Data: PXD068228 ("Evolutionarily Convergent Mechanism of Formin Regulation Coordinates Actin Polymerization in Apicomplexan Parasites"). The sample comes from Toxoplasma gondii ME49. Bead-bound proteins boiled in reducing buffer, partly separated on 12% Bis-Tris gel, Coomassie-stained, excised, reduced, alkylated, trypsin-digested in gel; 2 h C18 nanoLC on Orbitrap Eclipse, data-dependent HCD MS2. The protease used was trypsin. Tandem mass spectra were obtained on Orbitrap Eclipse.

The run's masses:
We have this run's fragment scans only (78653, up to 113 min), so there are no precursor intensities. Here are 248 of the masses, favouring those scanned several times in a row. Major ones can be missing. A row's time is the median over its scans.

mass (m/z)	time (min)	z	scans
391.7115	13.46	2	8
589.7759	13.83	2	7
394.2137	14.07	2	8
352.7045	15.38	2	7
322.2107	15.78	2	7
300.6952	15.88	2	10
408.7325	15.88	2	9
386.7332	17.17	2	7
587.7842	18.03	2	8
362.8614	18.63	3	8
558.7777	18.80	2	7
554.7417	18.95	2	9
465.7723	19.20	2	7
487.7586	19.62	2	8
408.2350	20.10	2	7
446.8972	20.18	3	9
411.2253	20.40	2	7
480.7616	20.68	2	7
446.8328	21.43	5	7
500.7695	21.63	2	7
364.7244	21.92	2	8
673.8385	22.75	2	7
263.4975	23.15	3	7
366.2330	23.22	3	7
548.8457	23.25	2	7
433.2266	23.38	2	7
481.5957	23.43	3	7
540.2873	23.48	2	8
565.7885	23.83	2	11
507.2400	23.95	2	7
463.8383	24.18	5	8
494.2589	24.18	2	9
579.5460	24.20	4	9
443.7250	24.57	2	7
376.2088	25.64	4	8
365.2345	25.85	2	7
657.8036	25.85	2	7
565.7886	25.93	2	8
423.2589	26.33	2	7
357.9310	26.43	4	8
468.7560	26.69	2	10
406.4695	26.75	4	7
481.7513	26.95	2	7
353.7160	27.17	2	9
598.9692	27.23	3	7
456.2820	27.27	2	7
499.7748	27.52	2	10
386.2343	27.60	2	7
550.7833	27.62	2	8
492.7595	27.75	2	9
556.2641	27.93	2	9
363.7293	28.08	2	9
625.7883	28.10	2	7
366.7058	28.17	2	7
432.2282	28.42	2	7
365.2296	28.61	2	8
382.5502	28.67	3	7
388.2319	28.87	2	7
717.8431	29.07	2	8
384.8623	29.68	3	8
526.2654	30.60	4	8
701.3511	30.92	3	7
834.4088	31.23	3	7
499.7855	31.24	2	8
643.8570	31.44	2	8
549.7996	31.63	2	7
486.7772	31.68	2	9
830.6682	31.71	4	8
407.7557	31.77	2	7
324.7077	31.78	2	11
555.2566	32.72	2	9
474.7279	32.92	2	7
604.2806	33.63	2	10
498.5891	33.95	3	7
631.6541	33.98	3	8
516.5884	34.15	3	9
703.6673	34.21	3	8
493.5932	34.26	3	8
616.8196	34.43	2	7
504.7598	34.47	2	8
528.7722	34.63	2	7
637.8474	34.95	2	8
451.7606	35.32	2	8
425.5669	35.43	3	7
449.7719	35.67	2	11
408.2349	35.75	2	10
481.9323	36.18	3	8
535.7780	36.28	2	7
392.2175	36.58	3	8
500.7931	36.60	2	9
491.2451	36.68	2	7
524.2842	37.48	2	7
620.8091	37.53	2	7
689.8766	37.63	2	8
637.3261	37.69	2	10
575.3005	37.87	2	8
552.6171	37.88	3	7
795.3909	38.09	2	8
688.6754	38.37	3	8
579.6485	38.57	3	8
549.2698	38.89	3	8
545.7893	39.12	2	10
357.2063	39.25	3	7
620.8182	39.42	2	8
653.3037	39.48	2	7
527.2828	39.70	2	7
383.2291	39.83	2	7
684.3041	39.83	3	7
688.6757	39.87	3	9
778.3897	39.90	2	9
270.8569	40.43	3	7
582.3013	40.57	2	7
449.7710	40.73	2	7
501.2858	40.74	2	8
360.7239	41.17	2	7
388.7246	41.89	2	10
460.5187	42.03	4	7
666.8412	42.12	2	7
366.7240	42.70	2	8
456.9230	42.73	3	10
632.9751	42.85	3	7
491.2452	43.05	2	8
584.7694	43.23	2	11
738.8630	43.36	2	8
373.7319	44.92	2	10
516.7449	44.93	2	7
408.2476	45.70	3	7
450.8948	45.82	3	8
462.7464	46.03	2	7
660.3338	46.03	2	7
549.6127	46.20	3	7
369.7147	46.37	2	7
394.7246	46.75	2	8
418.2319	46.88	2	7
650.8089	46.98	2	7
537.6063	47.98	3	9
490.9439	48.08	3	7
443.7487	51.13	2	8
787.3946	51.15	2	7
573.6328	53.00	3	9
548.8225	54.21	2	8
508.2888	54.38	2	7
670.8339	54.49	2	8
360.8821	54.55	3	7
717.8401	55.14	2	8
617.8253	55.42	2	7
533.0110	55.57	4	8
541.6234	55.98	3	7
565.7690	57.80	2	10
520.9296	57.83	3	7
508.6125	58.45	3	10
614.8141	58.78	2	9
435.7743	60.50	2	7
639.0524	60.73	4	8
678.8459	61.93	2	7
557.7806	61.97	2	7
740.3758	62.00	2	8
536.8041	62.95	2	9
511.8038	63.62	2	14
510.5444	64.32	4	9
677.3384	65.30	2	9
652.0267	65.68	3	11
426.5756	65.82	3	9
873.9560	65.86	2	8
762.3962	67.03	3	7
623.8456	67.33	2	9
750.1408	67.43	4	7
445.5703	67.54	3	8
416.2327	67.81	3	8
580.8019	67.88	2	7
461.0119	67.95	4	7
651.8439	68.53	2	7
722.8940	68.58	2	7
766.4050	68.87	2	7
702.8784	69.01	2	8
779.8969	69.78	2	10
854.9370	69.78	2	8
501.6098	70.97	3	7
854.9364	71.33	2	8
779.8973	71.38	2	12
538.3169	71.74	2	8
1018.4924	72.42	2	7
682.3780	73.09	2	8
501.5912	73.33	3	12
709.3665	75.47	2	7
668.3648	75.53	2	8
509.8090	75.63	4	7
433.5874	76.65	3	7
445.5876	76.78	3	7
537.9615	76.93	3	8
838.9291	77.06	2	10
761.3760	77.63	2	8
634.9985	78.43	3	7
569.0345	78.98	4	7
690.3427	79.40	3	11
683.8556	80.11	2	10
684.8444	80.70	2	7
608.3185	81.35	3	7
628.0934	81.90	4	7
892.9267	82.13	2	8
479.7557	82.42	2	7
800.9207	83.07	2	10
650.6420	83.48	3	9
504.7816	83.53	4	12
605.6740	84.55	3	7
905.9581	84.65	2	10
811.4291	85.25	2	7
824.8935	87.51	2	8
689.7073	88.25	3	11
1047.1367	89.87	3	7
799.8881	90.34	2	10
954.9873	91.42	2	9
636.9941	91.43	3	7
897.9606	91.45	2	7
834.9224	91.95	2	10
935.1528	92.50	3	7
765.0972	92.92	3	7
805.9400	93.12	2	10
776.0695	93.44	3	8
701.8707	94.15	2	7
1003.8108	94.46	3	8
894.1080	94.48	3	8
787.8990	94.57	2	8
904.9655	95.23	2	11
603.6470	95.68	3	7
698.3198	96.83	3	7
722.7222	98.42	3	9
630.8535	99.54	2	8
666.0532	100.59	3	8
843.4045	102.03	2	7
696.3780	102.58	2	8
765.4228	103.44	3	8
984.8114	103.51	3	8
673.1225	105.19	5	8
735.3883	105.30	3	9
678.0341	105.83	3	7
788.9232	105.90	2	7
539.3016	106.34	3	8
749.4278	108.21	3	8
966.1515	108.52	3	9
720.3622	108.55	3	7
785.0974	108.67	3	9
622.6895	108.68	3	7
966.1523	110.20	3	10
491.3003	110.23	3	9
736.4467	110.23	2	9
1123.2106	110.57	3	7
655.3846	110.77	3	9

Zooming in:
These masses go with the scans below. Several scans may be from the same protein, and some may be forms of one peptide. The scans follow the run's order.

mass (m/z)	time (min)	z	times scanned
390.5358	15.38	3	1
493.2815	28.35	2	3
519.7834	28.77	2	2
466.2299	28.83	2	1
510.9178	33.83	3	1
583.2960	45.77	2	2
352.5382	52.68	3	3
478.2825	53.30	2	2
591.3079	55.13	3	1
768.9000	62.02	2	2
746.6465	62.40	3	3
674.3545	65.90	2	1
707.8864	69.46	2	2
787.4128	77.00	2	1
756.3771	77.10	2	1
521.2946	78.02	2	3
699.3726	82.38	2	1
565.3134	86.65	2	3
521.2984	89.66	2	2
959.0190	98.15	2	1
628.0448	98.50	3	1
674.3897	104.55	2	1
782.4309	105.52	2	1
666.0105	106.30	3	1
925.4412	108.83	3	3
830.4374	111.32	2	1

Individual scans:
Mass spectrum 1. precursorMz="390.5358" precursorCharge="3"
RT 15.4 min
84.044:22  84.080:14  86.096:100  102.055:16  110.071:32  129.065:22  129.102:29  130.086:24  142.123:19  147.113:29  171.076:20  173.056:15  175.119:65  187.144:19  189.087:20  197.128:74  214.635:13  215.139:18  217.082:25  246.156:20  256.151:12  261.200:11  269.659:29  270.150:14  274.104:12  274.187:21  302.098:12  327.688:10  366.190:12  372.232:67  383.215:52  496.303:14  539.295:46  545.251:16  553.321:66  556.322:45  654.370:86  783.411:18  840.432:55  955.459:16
Leading candidate: ITDGETGLHAR (0.99)
From: diacylglycerol kinase (ATP) (TGME49_259830, A0A125YS22)
Marked peaks:
175.119,y1
246.156,y2
383.215,y3
496.303,y4
553.321,y5
654.370,y6
327.688,y6++
783.411,y7
840.432,y8
955.459,y9
215.139,b2
366.190,y3-NH3
197.128,b2-H2O
187.144,a2
173.056,internal DG
189.087,internal TD-CO
217.082,internal TD
274.104,internal TDG
302.098,internal DGE
84.044,immonium E-H2O
86.096,immonium L/I
102.055,immonium E
110.071,immonium H

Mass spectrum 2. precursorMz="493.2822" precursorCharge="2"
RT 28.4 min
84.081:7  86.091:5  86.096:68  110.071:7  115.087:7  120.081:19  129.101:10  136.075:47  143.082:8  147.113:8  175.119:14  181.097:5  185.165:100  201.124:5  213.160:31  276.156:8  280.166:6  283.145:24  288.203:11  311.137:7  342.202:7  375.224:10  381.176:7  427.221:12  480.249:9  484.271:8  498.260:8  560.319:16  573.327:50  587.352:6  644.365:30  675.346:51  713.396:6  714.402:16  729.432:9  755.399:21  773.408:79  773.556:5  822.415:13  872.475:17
Leading candidate: LVEAPTVEK (0.99)
From: diacylglycerol kinase (ATP) (TGME49_259830, A0A125YS22)
Marked peaks:
147.113,y1
276.156,y2
375.224,y3
573.327,y5
644.365,y6
773.408,y7
872.475,y8
213.160,b2
342.202,b3
129.101,y1-H2O
755.399,y7-H2O
185.165,a2
201.124,internal TV
427.221,internal PTVE
84.081,immonium K-NH3
86.096,immonium L/I

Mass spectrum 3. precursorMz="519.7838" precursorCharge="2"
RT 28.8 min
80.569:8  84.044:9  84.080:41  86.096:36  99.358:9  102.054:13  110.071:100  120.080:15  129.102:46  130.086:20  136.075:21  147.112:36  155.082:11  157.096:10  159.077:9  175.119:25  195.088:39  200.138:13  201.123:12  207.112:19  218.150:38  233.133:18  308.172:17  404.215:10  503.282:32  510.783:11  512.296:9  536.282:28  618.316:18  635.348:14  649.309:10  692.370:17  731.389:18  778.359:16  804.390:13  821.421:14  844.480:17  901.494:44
Leading candidate: HGLIDVGEAK (0.99)
From: ABC transporter transmembrane region domain-containing protein (TGME49_320460, S8FD11)
Marked peaks:
147.112,y1
218.150,y2
404.215,y4
503.282,y5
618.316,y6
731.389,y7
844.480,y8
901.494,y9
195.088,b2
308.172,b3
536.282,b5
635.348,b6
692.370,b7
821.421,b8
129.102,y1-H2O
130.086,y1-NH3
200.138,y2-H2O
201.123,y2-NH3
510.783,precursor-H2O++
157.096,internal VG
84.044,immonium E-H2O
84.080,immonium K-NH3
86.096,immonium L/I
102.054,immonium E
110.071,immonium H

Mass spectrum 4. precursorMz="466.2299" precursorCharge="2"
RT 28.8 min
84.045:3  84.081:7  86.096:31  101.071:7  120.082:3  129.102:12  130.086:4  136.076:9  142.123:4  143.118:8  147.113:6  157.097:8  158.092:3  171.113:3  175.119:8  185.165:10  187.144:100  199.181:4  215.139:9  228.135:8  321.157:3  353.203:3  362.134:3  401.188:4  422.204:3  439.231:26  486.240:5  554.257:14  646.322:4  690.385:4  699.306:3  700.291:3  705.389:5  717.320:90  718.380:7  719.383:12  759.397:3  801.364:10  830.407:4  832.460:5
Leading candidate: TIYDTYR (0.99)
From: diacylglycerol kinase (ATP) (TGME49_259830, A0A125YS22)
Marked peaks:
175.119,y1
439.231,y3
554.257,y4
717.320,y5
830.407,y6
215.139,b2
158.092,y1-NH3
321.157,y2-NH3
422.204,y3-NH3
699.306,y5-H2O
700.291,y5-NH3
187.144,a2
86.096,immonium L/I
136.076,immonium Y

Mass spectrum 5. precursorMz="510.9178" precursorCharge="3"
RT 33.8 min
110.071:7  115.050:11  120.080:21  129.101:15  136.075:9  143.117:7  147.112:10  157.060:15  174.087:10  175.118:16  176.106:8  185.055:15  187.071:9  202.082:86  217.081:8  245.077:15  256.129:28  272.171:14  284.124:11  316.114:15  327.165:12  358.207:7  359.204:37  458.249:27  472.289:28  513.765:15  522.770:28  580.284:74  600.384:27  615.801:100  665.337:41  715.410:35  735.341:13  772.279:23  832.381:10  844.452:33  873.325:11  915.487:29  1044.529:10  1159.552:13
Leading candidate: SNVADEAEDKISPR (0.99)
From: diacylglycerol kinase (ATP) (TGME49_259830, A0A125YS22)
Marked peaks:
175.118,y1
272.171,y2
359.204,y3
472.289,y4
600.384,y5
715.410,y6
358.207,y6++
844.452,y7
915.487,y8
458.249,y8++
1044.529,y9
522.770,y9++
1159.552,y10
580.284,y10++
615.801,y11++
665.337,y12++
202.082,b2
513.765,y9-H2O++
185.055,b2-NH3
284.124,b3-NH3
174.087,a2
187.071,internal AD
217.081,internal DE-CO
245.077,internal DE
316.114,internal ADE

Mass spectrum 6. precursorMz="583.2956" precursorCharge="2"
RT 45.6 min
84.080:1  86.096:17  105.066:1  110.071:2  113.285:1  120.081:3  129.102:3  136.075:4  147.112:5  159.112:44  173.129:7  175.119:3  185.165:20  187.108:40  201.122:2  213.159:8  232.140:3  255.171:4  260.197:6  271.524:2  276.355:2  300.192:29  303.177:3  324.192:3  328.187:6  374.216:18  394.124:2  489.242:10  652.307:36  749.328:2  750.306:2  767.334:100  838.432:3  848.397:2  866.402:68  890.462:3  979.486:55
Leading candidate: SVLVDYDAAGR (0.99)
From: diacylglycerol kinase (ATP) (TGME49_259830, A0A125YS22)
Marked peaks:
175.119,y1
232.140,y2
303.177,y3
374.216,y4
489.242,y5
652.307,y6
767.334,y7
866.402,y8
979.486,y9
187.108,b2
300.192,b3
749.328,y7-H2O
750.306,y7-NH3
848.397,y8-H2O
159.112,a2
185.165,internal VL-CO
213.159,internal VL
328.187,internal LVD
394.124,internal DYD
86.096,immonium L/I
136.075,immonium Y

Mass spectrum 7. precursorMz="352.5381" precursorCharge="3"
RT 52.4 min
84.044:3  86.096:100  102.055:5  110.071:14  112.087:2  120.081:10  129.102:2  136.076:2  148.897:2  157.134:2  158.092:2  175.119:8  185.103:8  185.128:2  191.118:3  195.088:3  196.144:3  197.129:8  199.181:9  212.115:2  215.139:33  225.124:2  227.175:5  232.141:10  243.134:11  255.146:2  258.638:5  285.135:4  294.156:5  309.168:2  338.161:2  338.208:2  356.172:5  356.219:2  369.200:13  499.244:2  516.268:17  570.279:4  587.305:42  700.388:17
Leading candidate: IELIAFHGR (0.99)
From: diacylglycerol kinase (ATP) (TGME49_259830, A0A125YS22)
Marked peaks:
175.119,y1
232.141,y2
369.200,y3
185.103,y3++
516.268,y4
258.638,y4++
587.305,y5
294.156,y5++
700.388,y6
243.134,b2
356.219,b3
158.092,y1-NH3
499.244,y4-NH3
570.279,y5-NH3
225.124,b2-H2O
338.208,b3-H2O
215.139,a2
157.134,internal IA-CO
185.128,internal IA
195.088,internal HG
199.181,internal LI-CO
227.175,internal LI
285.135,internal FH
356.172,internal AFH
84.044,immonium E-H2O
86.096,immonium L/I
102.055,immonium E
110.071,immonium H
112.087,immonium R-NH3
120.081,immonium F

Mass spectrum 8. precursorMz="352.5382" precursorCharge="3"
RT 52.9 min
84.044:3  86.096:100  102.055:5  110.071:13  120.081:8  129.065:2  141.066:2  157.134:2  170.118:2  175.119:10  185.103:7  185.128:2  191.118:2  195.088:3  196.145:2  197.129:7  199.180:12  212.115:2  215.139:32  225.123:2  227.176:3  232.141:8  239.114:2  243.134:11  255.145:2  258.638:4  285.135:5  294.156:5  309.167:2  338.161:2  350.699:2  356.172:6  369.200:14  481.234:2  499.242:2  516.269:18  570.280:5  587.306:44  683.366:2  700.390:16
The same precursor as scan 7. The peaks in common include that scan's y2, y3, y3++, y4, y4++, y5, y5++ and y6.
Leading candidate: IELIAFHGR (0.99)
From: diacylglycerol kinase (ATP) (TGME49_259830, A0A125YS22)
Marked peaks:
175.119,y1
232.141,y2
369.200,y3
185.103,y3++
516.269,y4
258.638,y4++
587.306,y5
294.156,y5++
700.390,y6
350.699,y6++
243.134,b2
499.242,y4-NH3
570.280,y5-NH3
683.366,y6-NH3
225.123,b2-H2O
215.139,a2
157.134,internal IA-CO
185.128,internal IA
195.088,internal HG
199.180,internal LI-CO
227.176,internal LI
285.135,internal FH
356.172,internal AFH
84.044,immonium E-H2O
86.096,immonium L/I
102.055,immonium E
110.071,immonium H
120.081,immonium F

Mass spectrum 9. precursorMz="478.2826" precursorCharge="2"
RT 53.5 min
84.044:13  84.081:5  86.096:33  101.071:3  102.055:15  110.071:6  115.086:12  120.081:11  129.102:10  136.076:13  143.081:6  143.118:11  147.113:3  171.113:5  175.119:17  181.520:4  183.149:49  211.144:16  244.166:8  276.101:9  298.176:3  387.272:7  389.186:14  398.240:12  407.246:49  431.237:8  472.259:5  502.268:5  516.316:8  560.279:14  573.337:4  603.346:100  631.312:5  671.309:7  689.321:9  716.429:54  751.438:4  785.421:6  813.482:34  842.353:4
Leading candidate: AAPLSEVLR (0.99)
From: diacylglycerol kinase (ATP) (TGME49_259830, A0A125YS22)
Marked peaks:
175.119,y1
387.272,y3
516.316,y4
603.346,y5
716.429,y6
813.482,y7
407.246,y7++
143.081,b2
398.240,y7-H2O++
115.086,a2
183.149,internal PL-CO
211.144,internal PL
298.176,internal PLS
84.044,immonium E-H2O
86.096,immonium L/I
102.055,immonium E

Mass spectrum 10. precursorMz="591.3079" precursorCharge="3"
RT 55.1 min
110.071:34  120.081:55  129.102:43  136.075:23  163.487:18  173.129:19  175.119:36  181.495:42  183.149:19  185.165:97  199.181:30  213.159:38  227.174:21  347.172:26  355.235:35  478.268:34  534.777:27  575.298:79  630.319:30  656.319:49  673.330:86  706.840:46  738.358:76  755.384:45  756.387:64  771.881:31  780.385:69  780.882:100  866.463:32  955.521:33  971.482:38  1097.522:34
Leading candidate: VLFTTNTEKYPTAMR (0.99)
From: diacylglycerol kinase (ATP) (TGME49_259830, A0A125YS22)
Marked peaks:
175.119,y1
575.298,y5
738.358,y6
866.463,y7
656.319,y11++
706.840,y12++
780.385,y13++
213.159,b2
771.881,y13-NH3++
185.165,a2
120.081,immonium F
136.075,immonium Y
780.882,y13++ M+1

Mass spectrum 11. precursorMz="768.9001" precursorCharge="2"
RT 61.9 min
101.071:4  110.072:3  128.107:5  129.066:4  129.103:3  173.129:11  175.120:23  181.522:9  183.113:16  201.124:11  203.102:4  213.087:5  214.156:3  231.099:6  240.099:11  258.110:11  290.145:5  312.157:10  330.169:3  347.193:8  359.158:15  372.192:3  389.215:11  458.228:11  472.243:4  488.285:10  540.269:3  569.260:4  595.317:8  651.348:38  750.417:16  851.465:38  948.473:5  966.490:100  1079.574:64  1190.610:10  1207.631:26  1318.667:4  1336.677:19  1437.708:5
Leading candidate: VTEQIDTVYVVDR (0.99)
From: diacylglycerol kinase (ATP) (TGME49_259830, A0A125YS22)
Marked peaks:
175.120,y1
290.145,y2
389.215,y3
488.285,y4
651.348,y5
750.417,y6
851.465,y7
966.490,y8
1079.574,y9
1207.631,y10
1336.677,y11
201.124,b2
330.169,b3
458.228,b4
372.192,y3-NH3
948.473,y8-H2O
1190.610,y10-NH3
595.317,y10-H2O++
1318.667,y11-H2O
183.113,b2-H2O
312.157,b3-H2O
173.129,a2
203.102,internal TE-CO
213.087,internal TE-H2O
231.099,internal TE
240.099,internal EQ-H2O
258.110,internal EQ
359.158,internal TEQ
472.243,internal TEQI
101.071,immonium Q

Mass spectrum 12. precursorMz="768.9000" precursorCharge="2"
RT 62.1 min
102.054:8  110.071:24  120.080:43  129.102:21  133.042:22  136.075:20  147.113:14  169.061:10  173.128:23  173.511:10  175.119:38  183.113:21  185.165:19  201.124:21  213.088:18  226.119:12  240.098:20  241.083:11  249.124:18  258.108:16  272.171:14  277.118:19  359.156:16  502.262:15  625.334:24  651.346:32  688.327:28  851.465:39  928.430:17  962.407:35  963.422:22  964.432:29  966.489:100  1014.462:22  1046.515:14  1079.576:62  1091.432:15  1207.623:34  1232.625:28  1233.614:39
The same precursor as scan 11 and at about the same time. Shared peaks include that scan's b2, y1, y5, y7, y8, y9 and y10.
Leading candidate: VTEQIDTVYVVDR (0.99)
From: diacylglycerol kinase (ATP) (TGME49_259830, A0A125YS22)
Marked peaks:
175.119,y1
651.346,y5
851.465,y7
966.489,y8
1079.576,y9
1207.623,y10
201.124,b2
183.113,b2-H2O
173.128,a2
359.156,internal TEQ
102.054,immonium E
136.075,immonium Y

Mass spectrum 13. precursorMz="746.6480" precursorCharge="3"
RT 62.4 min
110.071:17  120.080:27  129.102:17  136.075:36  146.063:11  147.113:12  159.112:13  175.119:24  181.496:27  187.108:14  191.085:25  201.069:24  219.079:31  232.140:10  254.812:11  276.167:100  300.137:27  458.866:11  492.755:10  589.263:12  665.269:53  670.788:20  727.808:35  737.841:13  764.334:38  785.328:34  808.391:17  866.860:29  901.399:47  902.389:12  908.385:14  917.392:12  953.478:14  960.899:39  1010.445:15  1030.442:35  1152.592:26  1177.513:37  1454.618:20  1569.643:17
Leading candidate: MSVSTYDGGYFEHVNC[Carbamidomethyl]DTR (0.99)
From: diacylglycerol kinase (ATP) (TGME49_259830, A0A125YS22)
Marked peaks:
175.119,y1
276.167,y2
665.269,y5
764.334,y6
901.399,y7
1030.442,y8
1177.513,y9
589.263,y9++
670.788,y10++
1454.618,y12
727.808,y12++
1569.643,y13
785.328,y13++
866.860,y14++
917.392,y15++
960.899,y16++
1010.445,y17++
219.079,b2
908.385,y15-H2O++
201.069,b2-H2O
300.137,b3-H2O
191.085,a2
159.112,internal SV-CO
187.108,internal SV
110.071,immonium H
120.080,immonium F
136.075,immonium Y

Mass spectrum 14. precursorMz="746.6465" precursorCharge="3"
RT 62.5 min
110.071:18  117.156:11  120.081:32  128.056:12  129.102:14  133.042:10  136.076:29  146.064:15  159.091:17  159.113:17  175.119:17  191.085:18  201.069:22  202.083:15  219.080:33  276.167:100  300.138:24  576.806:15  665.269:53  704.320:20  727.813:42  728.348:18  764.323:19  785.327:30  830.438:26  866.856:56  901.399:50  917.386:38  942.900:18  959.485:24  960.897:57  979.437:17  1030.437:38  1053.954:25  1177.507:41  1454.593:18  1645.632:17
The same precursor as scan 13 and at about the same time. Recurring here: that scan's y7, y8, y9, y12++, y13++, y14++, y15++ and y16++.
Leading candidate: MSVSTYDGGYFEHVNC[Carbamidomethyl]DTR (0.99)
From: diacylglycerol kinase (ATP) (TGME49_259830, A0A125YS22)
Marked peaks:
175.119,y1
276.167,y2
665.269,y5
901.399,y7
1030.437,y8
1177.507,y9
727.813,y12++
785.327,y13++
866.856,y14++
917.386,y15++
960.897,y16++
1053.954,y18++
219.080,b2
201.069,b2-H2O
300.138,b3-H2O
191.085,a2
110.071,immonium H
120.081,immonium F
133.042,immonium C(cam)
136.076,immonium Y

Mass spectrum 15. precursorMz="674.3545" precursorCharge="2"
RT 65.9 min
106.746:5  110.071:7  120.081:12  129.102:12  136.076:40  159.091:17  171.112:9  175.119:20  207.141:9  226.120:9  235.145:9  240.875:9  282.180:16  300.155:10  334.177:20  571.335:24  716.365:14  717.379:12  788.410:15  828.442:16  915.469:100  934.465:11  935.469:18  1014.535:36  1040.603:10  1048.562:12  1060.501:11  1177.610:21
Leading candidate: VAYVSQEPWIR (0.99)
From: ABC transporter transmembrane region domain-containing protein (TGME49_320460, S8FD11)
Marked peaks:
175.119,y1
571.335,y4
828.442,y6
915.469,y7
1014.535,y8
1177.610,y9
171.112,b2
334.177,b3
1060.501,b9
136.076,immonium Y
159.091,immonium W

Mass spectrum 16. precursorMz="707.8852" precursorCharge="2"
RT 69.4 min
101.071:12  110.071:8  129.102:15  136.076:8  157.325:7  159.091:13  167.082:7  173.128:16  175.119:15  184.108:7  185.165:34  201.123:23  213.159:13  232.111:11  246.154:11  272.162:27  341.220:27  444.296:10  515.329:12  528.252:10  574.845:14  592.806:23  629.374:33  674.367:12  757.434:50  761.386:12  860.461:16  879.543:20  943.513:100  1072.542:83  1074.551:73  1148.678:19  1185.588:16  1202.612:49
Leading candidate: LVQMWQNAVVAR (0.99)
From: diacylglycerol kinase (ATP) (TGME49_259830, A0A125YS22)
Marked peaks:
175.119,y1
246.154,y2
444.296,y4
515.329,y5
629.374,y6
757.434,y7
943.513,y8
1074.551,y9
1202.612,y10
213.159,b2
341.220,b3
1185.588,y10-NH3
185.165,a2
101.071,immonium Q
159.091,immonium W

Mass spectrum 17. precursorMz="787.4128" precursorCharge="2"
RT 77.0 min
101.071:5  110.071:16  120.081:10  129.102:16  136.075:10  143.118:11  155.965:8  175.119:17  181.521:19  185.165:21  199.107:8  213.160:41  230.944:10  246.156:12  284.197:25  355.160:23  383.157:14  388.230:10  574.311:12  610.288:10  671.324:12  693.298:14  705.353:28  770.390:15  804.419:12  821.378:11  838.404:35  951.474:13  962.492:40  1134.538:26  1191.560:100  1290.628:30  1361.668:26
Leading candidate: VIAVGGDGTVMWVNR (0.99)
From: diacylglycerol kinase (ATP) (TGME49_259830, A0A125YS22)
Marked peaks:
175.119,y1
388.230,y3
574.311,y4
705.353,y5
804.419,y6
962.492,y8
1134.538,y10
1191.560,y11
1290.628,y12
1361.668,y13
213.160,b2
284.197,b3
185.165,a2

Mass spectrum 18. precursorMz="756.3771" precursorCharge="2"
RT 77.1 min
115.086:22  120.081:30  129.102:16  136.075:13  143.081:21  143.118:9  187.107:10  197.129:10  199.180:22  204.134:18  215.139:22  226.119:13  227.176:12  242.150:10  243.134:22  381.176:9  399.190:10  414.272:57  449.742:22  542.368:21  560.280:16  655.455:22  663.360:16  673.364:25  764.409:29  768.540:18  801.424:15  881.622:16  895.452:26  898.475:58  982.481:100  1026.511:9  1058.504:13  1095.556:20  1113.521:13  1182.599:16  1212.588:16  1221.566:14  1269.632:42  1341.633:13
Leading candidate: LESSISMTFLNNR (0.99)
From: diacylglycerol kinase (ATP) (TGME49_259830, A0A125YS22)
Marked peaks:
663.360,y5
764.409,y6
895.452,y7
982.481,y8
1095.556,y9
1182.599,y10
1269.632,y11
243.134,b2
399.190,b4-H2O
215.139,a2
120.081,immonium F
Further peaks fit a co-eluting peptide: AAVSDDGDAVRPTVVEGEDQELLLKPIGK, charge 4, m/z 756.15; its peaks: b2 143.081, y2 204.134, b3 242.150, y4 414.272, y5 542.368, y6 655.455, y7 768.540, y8 881.622

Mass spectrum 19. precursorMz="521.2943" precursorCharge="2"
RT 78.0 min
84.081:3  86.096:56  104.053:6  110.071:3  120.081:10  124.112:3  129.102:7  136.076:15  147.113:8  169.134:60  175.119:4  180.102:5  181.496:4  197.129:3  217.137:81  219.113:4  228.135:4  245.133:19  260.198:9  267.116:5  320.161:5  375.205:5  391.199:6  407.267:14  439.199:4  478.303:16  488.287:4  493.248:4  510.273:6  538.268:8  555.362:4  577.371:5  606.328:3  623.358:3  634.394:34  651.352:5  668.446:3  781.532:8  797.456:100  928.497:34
Leading candidate: IMYGVAFLK (0.99)
From: diacylglycerol kinase (ATP) (TGME49_259830, A0A125YS22)
Marked peaks:
147.113,y1
260.198,y2
407.267,y3
478.303,y4
577.371,y5
634.394,y6
797.456,y7
928.497,y8
245.133,b2
129.102,y1-H2O
217.137,a2
219.113,internal AF
228.135,internal GVA
320.161,internal YGV
375.205,internal GVAF
391.199,internal YGVA
84.081,immonium K-NH3
86.096,immonium L/I
104.053,immonium M
120.081,immonium F
136.076,immonium Y

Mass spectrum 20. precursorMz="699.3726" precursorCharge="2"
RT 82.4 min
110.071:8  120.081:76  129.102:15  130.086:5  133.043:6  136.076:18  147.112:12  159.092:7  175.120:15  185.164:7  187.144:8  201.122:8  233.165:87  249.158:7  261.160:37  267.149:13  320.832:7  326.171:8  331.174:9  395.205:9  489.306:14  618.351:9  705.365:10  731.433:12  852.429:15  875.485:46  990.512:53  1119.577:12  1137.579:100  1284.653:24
Leading candidate: IFFDGSLETLQK (0.99)
From: ABC transporter transmembrane region domain-containing protein (TGME49_320460, S8FD11)
Marked peaks:
147.112,y1
489.306,y4
618.351,y5
731.433,y6
875.485,y8
990.512,y9
1137.579,y10
1284.653,y11
261.160,b2
129.102,y1-H2O
130.086,y1-NH3
1119.577,y10-H2O
233.165,a2
201.122,internal SL
120.081,immonium F

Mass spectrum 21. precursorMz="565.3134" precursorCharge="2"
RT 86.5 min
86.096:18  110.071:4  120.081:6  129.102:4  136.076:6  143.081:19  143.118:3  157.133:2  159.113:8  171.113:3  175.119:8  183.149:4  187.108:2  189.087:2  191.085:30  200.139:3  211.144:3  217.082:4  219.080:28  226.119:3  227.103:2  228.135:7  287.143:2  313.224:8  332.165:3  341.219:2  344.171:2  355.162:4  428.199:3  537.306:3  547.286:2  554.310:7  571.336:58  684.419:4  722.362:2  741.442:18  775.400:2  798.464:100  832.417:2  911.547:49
Leading candidate: SMIGGIPLWR (0.99)
From: diacylglycerol kinase (ATP) (TGME49_259830, A0A125YS22)
Marked peaks:
175.119,y1
571.336,y4
684.419,y5
741.442,y6
798.464,y7
911.547,y8
219.080,b2
332.165,b3
344.171,y2-NH3
554.310,y4-NH3
428.199,b5-H2O
191.085,a2
143.118,internal IG-CO
171.113,internal IG
183.149,internal IP-CO
211.144,internal IP
228.135,internal IGG
341.219,internal IGGI
86.096,immonium L/I

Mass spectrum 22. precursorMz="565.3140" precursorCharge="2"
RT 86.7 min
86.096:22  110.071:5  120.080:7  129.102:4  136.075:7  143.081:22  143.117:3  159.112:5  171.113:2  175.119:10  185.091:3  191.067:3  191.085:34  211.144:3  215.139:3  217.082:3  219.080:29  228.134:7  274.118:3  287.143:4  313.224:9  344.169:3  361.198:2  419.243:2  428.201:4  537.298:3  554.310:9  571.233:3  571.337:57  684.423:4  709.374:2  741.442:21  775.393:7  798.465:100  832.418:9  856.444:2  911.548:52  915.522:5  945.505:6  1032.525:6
Same precursor as scan 21 and at about the same time. Shared peaks include that scan's b2, y1, y4, y5, y6, y7 and y8.
Leading candidate: SMIGGIPLWR (0.99)
From: diacylglycerol kinase (ATP) (TGME49_259830, A0A125YS22)
Marked peaks:
175.119,y1
361.198,y2
571.337,y4
684.423,y5
741.442,y6
798.465,y7
911.548,y8
219.080,b2
344.169,y2-NH3
554.310,y4-NH3
428.201,b5-H2O
191.085,a2
143.117,internal IG-CO
171.113,internal IG
211.144,internal IP
228.134,internal IGG
86.096,immonium L/I

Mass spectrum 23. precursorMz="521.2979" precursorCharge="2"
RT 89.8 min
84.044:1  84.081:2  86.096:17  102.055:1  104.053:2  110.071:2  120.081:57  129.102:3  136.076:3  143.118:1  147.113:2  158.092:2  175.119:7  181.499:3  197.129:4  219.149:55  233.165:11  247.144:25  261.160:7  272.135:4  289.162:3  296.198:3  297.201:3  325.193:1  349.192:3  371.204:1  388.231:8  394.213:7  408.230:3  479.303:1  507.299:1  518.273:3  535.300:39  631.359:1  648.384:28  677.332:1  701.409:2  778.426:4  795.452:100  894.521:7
Leading candidate: FVFLFVNR (0.99)
From: diacylglycerol kinase (ATP) (TGME49_259830, A0A125YS22)
Marked peaks:
175.119,y1
289.162,y2
388.231,y3
535.300,y4
648.384,y5
795.452,y6
894.521,y7
247.144,b2
394.213,b3
507.299,b4
158.092,y1-NH3
272.135,y2-NH3
371.204,y3-NH3
518.273,y4-NH3
631.359,y5-NH3
778.426,y6-NH3
219.149,a2
479.303,a4
233.165,internal FL-CO
261.160,internal FL
408.230,internal FLF
86.096,immonium L/I
120.081,immonium F

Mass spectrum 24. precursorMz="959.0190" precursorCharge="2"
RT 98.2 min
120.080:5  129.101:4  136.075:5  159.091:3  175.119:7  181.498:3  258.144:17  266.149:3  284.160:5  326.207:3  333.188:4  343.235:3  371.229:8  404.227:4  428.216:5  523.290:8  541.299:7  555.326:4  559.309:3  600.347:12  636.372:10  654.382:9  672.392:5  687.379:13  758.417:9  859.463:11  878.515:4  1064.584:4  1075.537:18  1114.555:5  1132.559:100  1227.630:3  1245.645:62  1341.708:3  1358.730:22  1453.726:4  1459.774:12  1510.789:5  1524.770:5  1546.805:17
Leading candidate: SGLLSTLLGDTTASPVAASR (0.99)
From: ABC transporter transmembrane region domain-containing protein (TGME49_320460, S8FD11)
Marked peaks:
175.119,y1
333.188,y3
404.227,y4
600.347,y6
687.379,y7
758.417,y8
859.463,y9
1075.537,y11
1132.559,y12
1245.645,y13
1358.730,y14
1459.774,y15
1546.805,y16
258.144,b3
371.229,b4
559.309,b6
672.392,b7
1114.555,y12-H2O
1227.630,y13-H2O
1341.708,y14-NH3
541.299,b6-H2O
654.382,b7-H2O
343.235,a4
266.149,internal SPV-H2O
284.160,internal SPV

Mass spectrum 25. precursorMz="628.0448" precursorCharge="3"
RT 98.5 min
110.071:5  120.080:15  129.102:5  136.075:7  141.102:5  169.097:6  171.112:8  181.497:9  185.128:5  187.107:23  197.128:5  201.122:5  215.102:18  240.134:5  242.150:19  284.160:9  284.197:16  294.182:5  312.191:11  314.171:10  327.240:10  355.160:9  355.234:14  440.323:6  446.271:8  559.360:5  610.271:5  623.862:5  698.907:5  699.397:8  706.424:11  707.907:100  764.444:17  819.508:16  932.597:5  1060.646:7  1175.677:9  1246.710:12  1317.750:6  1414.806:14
Leading candidate: LGLALPAADQILFLGNKK (0.99)
From: ABC transporter transmembrane region domain-containing protein (TGME49_320460, S8FD11)
Marked peaks:
446.271,y4
559.360,y5
706.424,y6
819.508,y7
932.597,y8
1060.646,y9
1175.677,y10
1246.710,y11
623.862,y11++
1317.750,y12
1414.806,y13
707.907,y13++
764.444,y14++
171.112,b2
284.197,b3
355.234,b4
129.102,y1-H2O
698.907,y13-H2O++
699.397,y13-NH3++
327.240,a4
141.102,internal PA-CO
169.097,internal PA
185.128,internal LA
240.134,internal PAA
242.150,internal QI
355.160,internal PAAD
120.080,immonium F

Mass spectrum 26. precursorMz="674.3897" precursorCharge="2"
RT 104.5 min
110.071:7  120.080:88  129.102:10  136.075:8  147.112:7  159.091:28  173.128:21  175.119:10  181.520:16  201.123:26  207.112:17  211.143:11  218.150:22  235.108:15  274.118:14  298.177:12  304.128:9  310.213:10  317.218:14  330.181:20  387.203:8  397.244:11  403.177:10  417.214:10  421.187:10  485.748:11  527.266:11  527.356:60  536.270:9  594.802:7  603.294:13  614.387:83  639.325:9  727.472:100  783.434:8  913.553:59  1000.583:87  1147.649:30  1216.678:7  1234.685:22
Leading candidate: LSFSWLSPLVAK (0.99)
From: ABC transporter transmembrane region domain-containing protein (TGME49_320460, S8FD11)
Marked peaks:
147.112,y1
218.150,y2
317.218,y3
527.356,y5
614.387,y6
727.472,y7
913.553,y8
1000.583,y9
1147.649,y10
1234.685,y11
201.123,b2
129.102,y1-H2O
1216.678,y11-H2O
330.181,b3-H2O
417.214,b4-H2O
603.294,b5-H2O
173.128,a2
207.112,internal SF-CO
211.143,internal PL
235.108,internal SF
274.118,internal SW
298.177,internal LSP
310.213,internal PLV
387.203,internal SWL
397.244,internal SPLV
403.177,internal FSW-H2O
421.187,internal FSW
120.080,immonium F
159.091,immonium W

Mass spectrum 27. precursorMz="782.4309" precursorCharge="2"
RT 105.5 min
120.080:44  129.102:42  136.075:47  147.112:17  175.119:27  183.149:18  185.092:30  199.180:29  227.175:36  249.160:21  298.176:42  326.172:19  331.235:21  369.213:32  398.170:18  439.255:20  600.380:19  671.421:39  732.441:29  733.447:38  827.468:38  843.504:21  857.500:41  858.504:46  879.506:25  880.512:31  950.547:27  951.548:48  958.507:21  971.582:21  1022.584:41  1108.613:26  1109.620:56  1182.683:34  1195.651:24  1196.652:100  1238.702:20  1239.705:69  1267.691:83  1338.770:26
Leading candidate: SPLASSAAFPLSLFR (0.99)
From: ABC transporter transmembrane region domain-containing protein (TGME49_320460, S8FD11)
Marked peaks:
175.119,y1
732.441,y6
879.506,y7
950.547,y8
1108.613,y10
1195.651,y11
185.092,b2
298.176,b3
369.213,b4
120.080,immonium F

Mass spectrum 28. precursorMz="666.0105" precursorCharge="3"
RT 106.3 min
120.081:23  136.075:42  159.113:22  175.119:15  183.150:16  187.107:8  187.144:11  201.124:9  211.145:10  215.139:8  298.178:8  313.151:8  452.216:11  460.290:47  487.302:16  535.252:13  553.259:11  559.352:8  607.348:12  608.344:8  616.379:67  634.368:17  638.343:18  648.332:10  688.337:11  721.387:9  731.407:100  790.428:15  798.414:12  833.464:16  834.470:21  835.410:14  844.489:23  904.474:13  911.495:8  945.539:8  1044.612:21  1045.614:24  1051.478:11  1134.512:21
Leading candidate: SPIFQDFSETLDGVATIR (0.90)
From: ABC transporter transmembrane region domain-containing protein (TGME49_320460, S8FD11)
Marked peaks:
175.119,y1
460.290,y4
559.352,y5
616.379,y6
731.407,y7
844.489,y8
945.539,y9
298.178,b3
688.337,b6
835.410,b7
1051.478,b9
1134.512,b10-H2O
183.150,internal PI-CO
187.144,internal TL-CO
211.145,internal PI
215.139,internal TL
120.081,immonium F
Further peaks fit a co-eluting peptide: SVLSLSEAYPILNPLYSK, charge 3, m/z 665.37; its peaks: b2 187.107, y5 607.348, y6 721.387, y7 834.470, y9 1044.612

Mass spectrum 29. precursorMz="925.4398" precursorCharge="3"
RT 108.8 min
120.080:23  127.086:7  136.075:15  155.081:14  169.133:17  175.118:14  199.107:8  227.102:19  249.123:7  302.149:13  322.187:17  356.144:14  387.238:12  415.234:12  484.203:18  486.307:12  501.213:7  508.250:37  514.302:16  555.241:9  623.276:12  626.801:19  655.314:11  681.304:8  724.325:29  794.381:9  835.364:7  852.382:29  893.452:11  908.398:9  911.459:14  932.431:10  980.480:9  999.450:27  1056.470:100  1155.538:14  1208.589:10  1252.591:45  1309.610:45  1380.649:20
Leading candidate: GPFLVSFYPEEQAGPVGFQTDGEFR (0.99)
From: diacylglycerol kinase (ATP) (TGME49_259830, A0A125YS22)
Marked peaks:
175.118,y1
322.187,y2
508.250,y4
623.276,y5
724.325,y6
852.382,y7
999.450,y8
1056.470,y9
1155.538,y10
1252.591,y11
626.801,y11++
1309.610,y12
655.314,y12++
1380.649,y13
932.431,y17++
155.081,b2
302.149,b3
415.234,b4
514.302,b5
911.459,b8
893.452,b8-H2O
127.086,a2
387.238,a4
486.307,a5
199.107,internal PE-CO
227.102,internal PE
356.144,internal PEE
484.203,internal PEEQ
555.241,internal PEEQA
120.080,immonium F
136.075,immonium Y

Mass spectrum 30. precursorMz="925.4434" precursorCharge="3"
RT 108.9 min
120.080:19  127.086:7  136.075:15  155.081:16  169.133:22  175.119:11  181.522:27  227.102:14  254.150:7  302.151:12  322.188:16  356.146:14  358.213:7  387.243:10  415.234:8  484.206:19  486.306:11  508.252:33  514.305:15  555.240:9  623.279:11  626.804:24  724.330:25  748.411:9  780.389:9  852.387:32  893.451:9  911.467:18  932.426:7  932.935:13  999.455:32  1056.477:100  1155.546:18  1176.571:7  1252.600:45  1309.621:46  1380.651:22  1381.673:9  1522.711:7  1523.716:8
Same precursor as scan 29 and at about the same time. Shared peaks include scan 29's y8, y9, y10, y11, y11++, y12, y13 and y17++.
Leading candidate: GPFLVSFYPEEQAGPVGFQTDGEFR (0.99)
From: diacylglycerol kinase (ATP) (TGME49_259830, A0A125YS22)
Marked peaks:
175.119,y1
322.188,y2
508.252,y4
623.279,y5
724.330,y6
852.387,y7
999.455,y8
1056.477,y9
1155.546,y10
1252.600,y11
626.804,y11++
1309.621,y12
1380.651,y13
932.426,y17++
155.081,b2
302.151,b3
415.234,b4
514.305,b5
748.411,b7
911.467,b8
1522.711,b14
893.451,b8-H2O
127.086,a2
387.243,a4
486.306,a5
227.102,internal PE
254.150,internal GPV
356.146,internal PEE
358.213,internal PFL
484.206,internal PEEQ
555.240,internal PEEQA
120.080,immonium F
136.075,immonium Y
932.935,y17++ M+1
1523.716,b14 M+1

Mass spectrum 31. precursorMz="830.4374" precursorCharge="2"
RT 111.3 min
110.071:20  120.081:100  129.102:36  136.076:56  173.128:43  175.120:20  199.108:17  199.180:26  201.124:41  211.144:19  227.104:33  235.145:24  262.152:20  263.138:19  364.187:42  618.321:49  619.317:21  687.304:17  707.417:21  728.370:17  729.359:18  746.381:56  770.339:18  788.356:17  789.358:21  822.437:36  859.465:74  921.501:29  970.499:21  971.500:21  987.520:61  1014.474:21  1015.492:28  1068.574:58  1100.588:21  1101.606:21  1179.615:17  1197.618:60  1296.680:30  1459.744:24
Leading candidate: SIYVEFVDSFNVLK (0.99)
From: diacylglycerol kinase (ATP) (TGME49_259830, A0A125YS22)
Marked peaks:
822.437,y7
921.501,y8
1068.574,y9
1197.618,y10
1296.680,y11
1459.744,y12
201.124,b2
364.187,b3
129.102,y1-H2O
1179.615,y10-H2O
173.128,a2
235.145,internal YV-CO
263.138,internal YV
120.081,immonium F
136.076,immonium Y

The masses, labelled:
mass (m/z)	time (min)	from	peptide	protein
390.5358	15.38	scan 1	ITDGETGLHAR	diacylglycerol kinase (ATP) (A0A125YS22)
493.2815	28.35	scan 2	LVEAPTVEK	diacylglycerol kinase (ATP) (A0A125YS22)
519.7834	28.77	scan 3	HGLIDVGEAK	ABC transporter transmembrane region domain-containing protein (S8FD11)
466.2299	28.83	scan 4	TIYDTYR	diacylglycerol kinase (ATP) (A0A125YS22)
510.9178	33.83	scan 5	SNVADEAEDKISPR	diacylglycerol kinase (ATP) (A0A125YS22)
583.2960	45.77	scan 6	SVLVDYDAAGR	diacylglycerol kinase (ATP) (A0A125YS22)
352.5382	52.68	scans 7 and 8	IELIAFHGR	diacylglycerol kinase (ATP) (A0A125YS22)
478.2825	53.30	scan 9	AAPLSEVLR	diacylglycerol kinase (ATP) (A0A125YS22)
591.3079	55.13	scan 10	VLFTTNTEKYPTAMR	diacylglycerol kinase (ATP) (A0A125YS22)
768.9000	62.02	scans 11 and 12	VTEQIDTVYVVDR	diacylglycerol kinase (ATP) (A0A125YS22)
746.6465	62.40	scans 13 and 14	MSVSTYDGGYFEHVNC[Carbamidomethyl]DTR	diacylglycerol kinase (ATP) (A0A125YS22)
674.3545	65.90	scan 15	VAYVSQEPWIR	ABC transporter transmembrane region domain-containing protein (S8FD11)
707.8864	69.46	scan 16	LVQMWQNAVVAR	diacylglycerol kinase (ATP) (A0A125YS22)
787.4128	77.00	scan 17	VIAVGGDGTVMWVNR	diacylglycerol kinase (ATP) (A0A125YS22)
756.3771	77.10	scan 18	LESSISMTFLNNR	diacylglycerol kinase (ATP) (A0A125YS22)
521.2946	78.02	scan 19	IMYGVAFLK	diacylglycerol kinase (ATP) (A0A125YS22)
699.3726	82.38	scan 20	IFFDGSLETLQK	ABC transporter transmembrane region domain-containing protein (S8FD11)
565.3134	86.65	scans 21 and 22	SMIGGIPLWR	diacylglycerol kinase (ATP) (A0A125YS22)
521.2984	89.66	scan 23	FVFLFVNR	diacylglycerol kinase (ATP) (A0A125YS22)
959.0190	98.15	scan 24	SGLLSTLLGDTTASPVAASR	ABC transporter transmembrane region domain-containing protein (S8FD11)
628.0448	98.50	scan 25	LGLALPAADQILFLGNKK	ABC transporter transmembrane region domain-containing protein (S8FD11)
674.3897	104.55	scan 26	LSFSWLSPLVAK	ABC transporter transmembrane region domain-containing protein (S8FD11)
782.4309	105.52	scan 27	SPLASSAAFPLSLFR	ABC transporter transmembrane region domain-containing protein (S8FD11)
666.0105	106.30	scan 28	SPIFQDFSETLDGVATIR	ABC transporter transmembrane region domain-containing protein (S8FD11)
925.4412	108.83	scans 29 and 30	GPFLVSFYPEEQAGPVGFQTDGEFR	diacylglycerol kinase (ATP) (A0A125YS22)
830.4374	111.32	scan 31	SIYVEFVDSFNVLK	diacylglycerol kinase (ATP) (A0A125YS22)

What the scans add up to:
- Scans 1, 2, 4, 5, 6, 7, 8, 9, 10, 11, 12, 13, 14, 16, 17, 18, 19, 21, 22, 23, 29, 30 and 31: 18 peptides of diacylglycerol kinase (ATP) (TGME49_259830, A0A125YS22). These scans cover residues 106-128, 134-142, 208-215, 286-300, 350-361, 367-385, 390-400, 435-443, 452-464, 469-506, 524-530, 545-553, 559-569, 575-599 and 606-619 of its 628 residues.
- Scans 3, 15, 20, 24, 25, 26, 27 and 28: 8 peptides of ABC transporter transmembrane region domain-containing protein (TGME49_320460, S8FD11). These scans cover residues 301-312, 352-366, 708-717, 808-827, 847-857, 966-995 and 1346-1363 of its 1942 residues.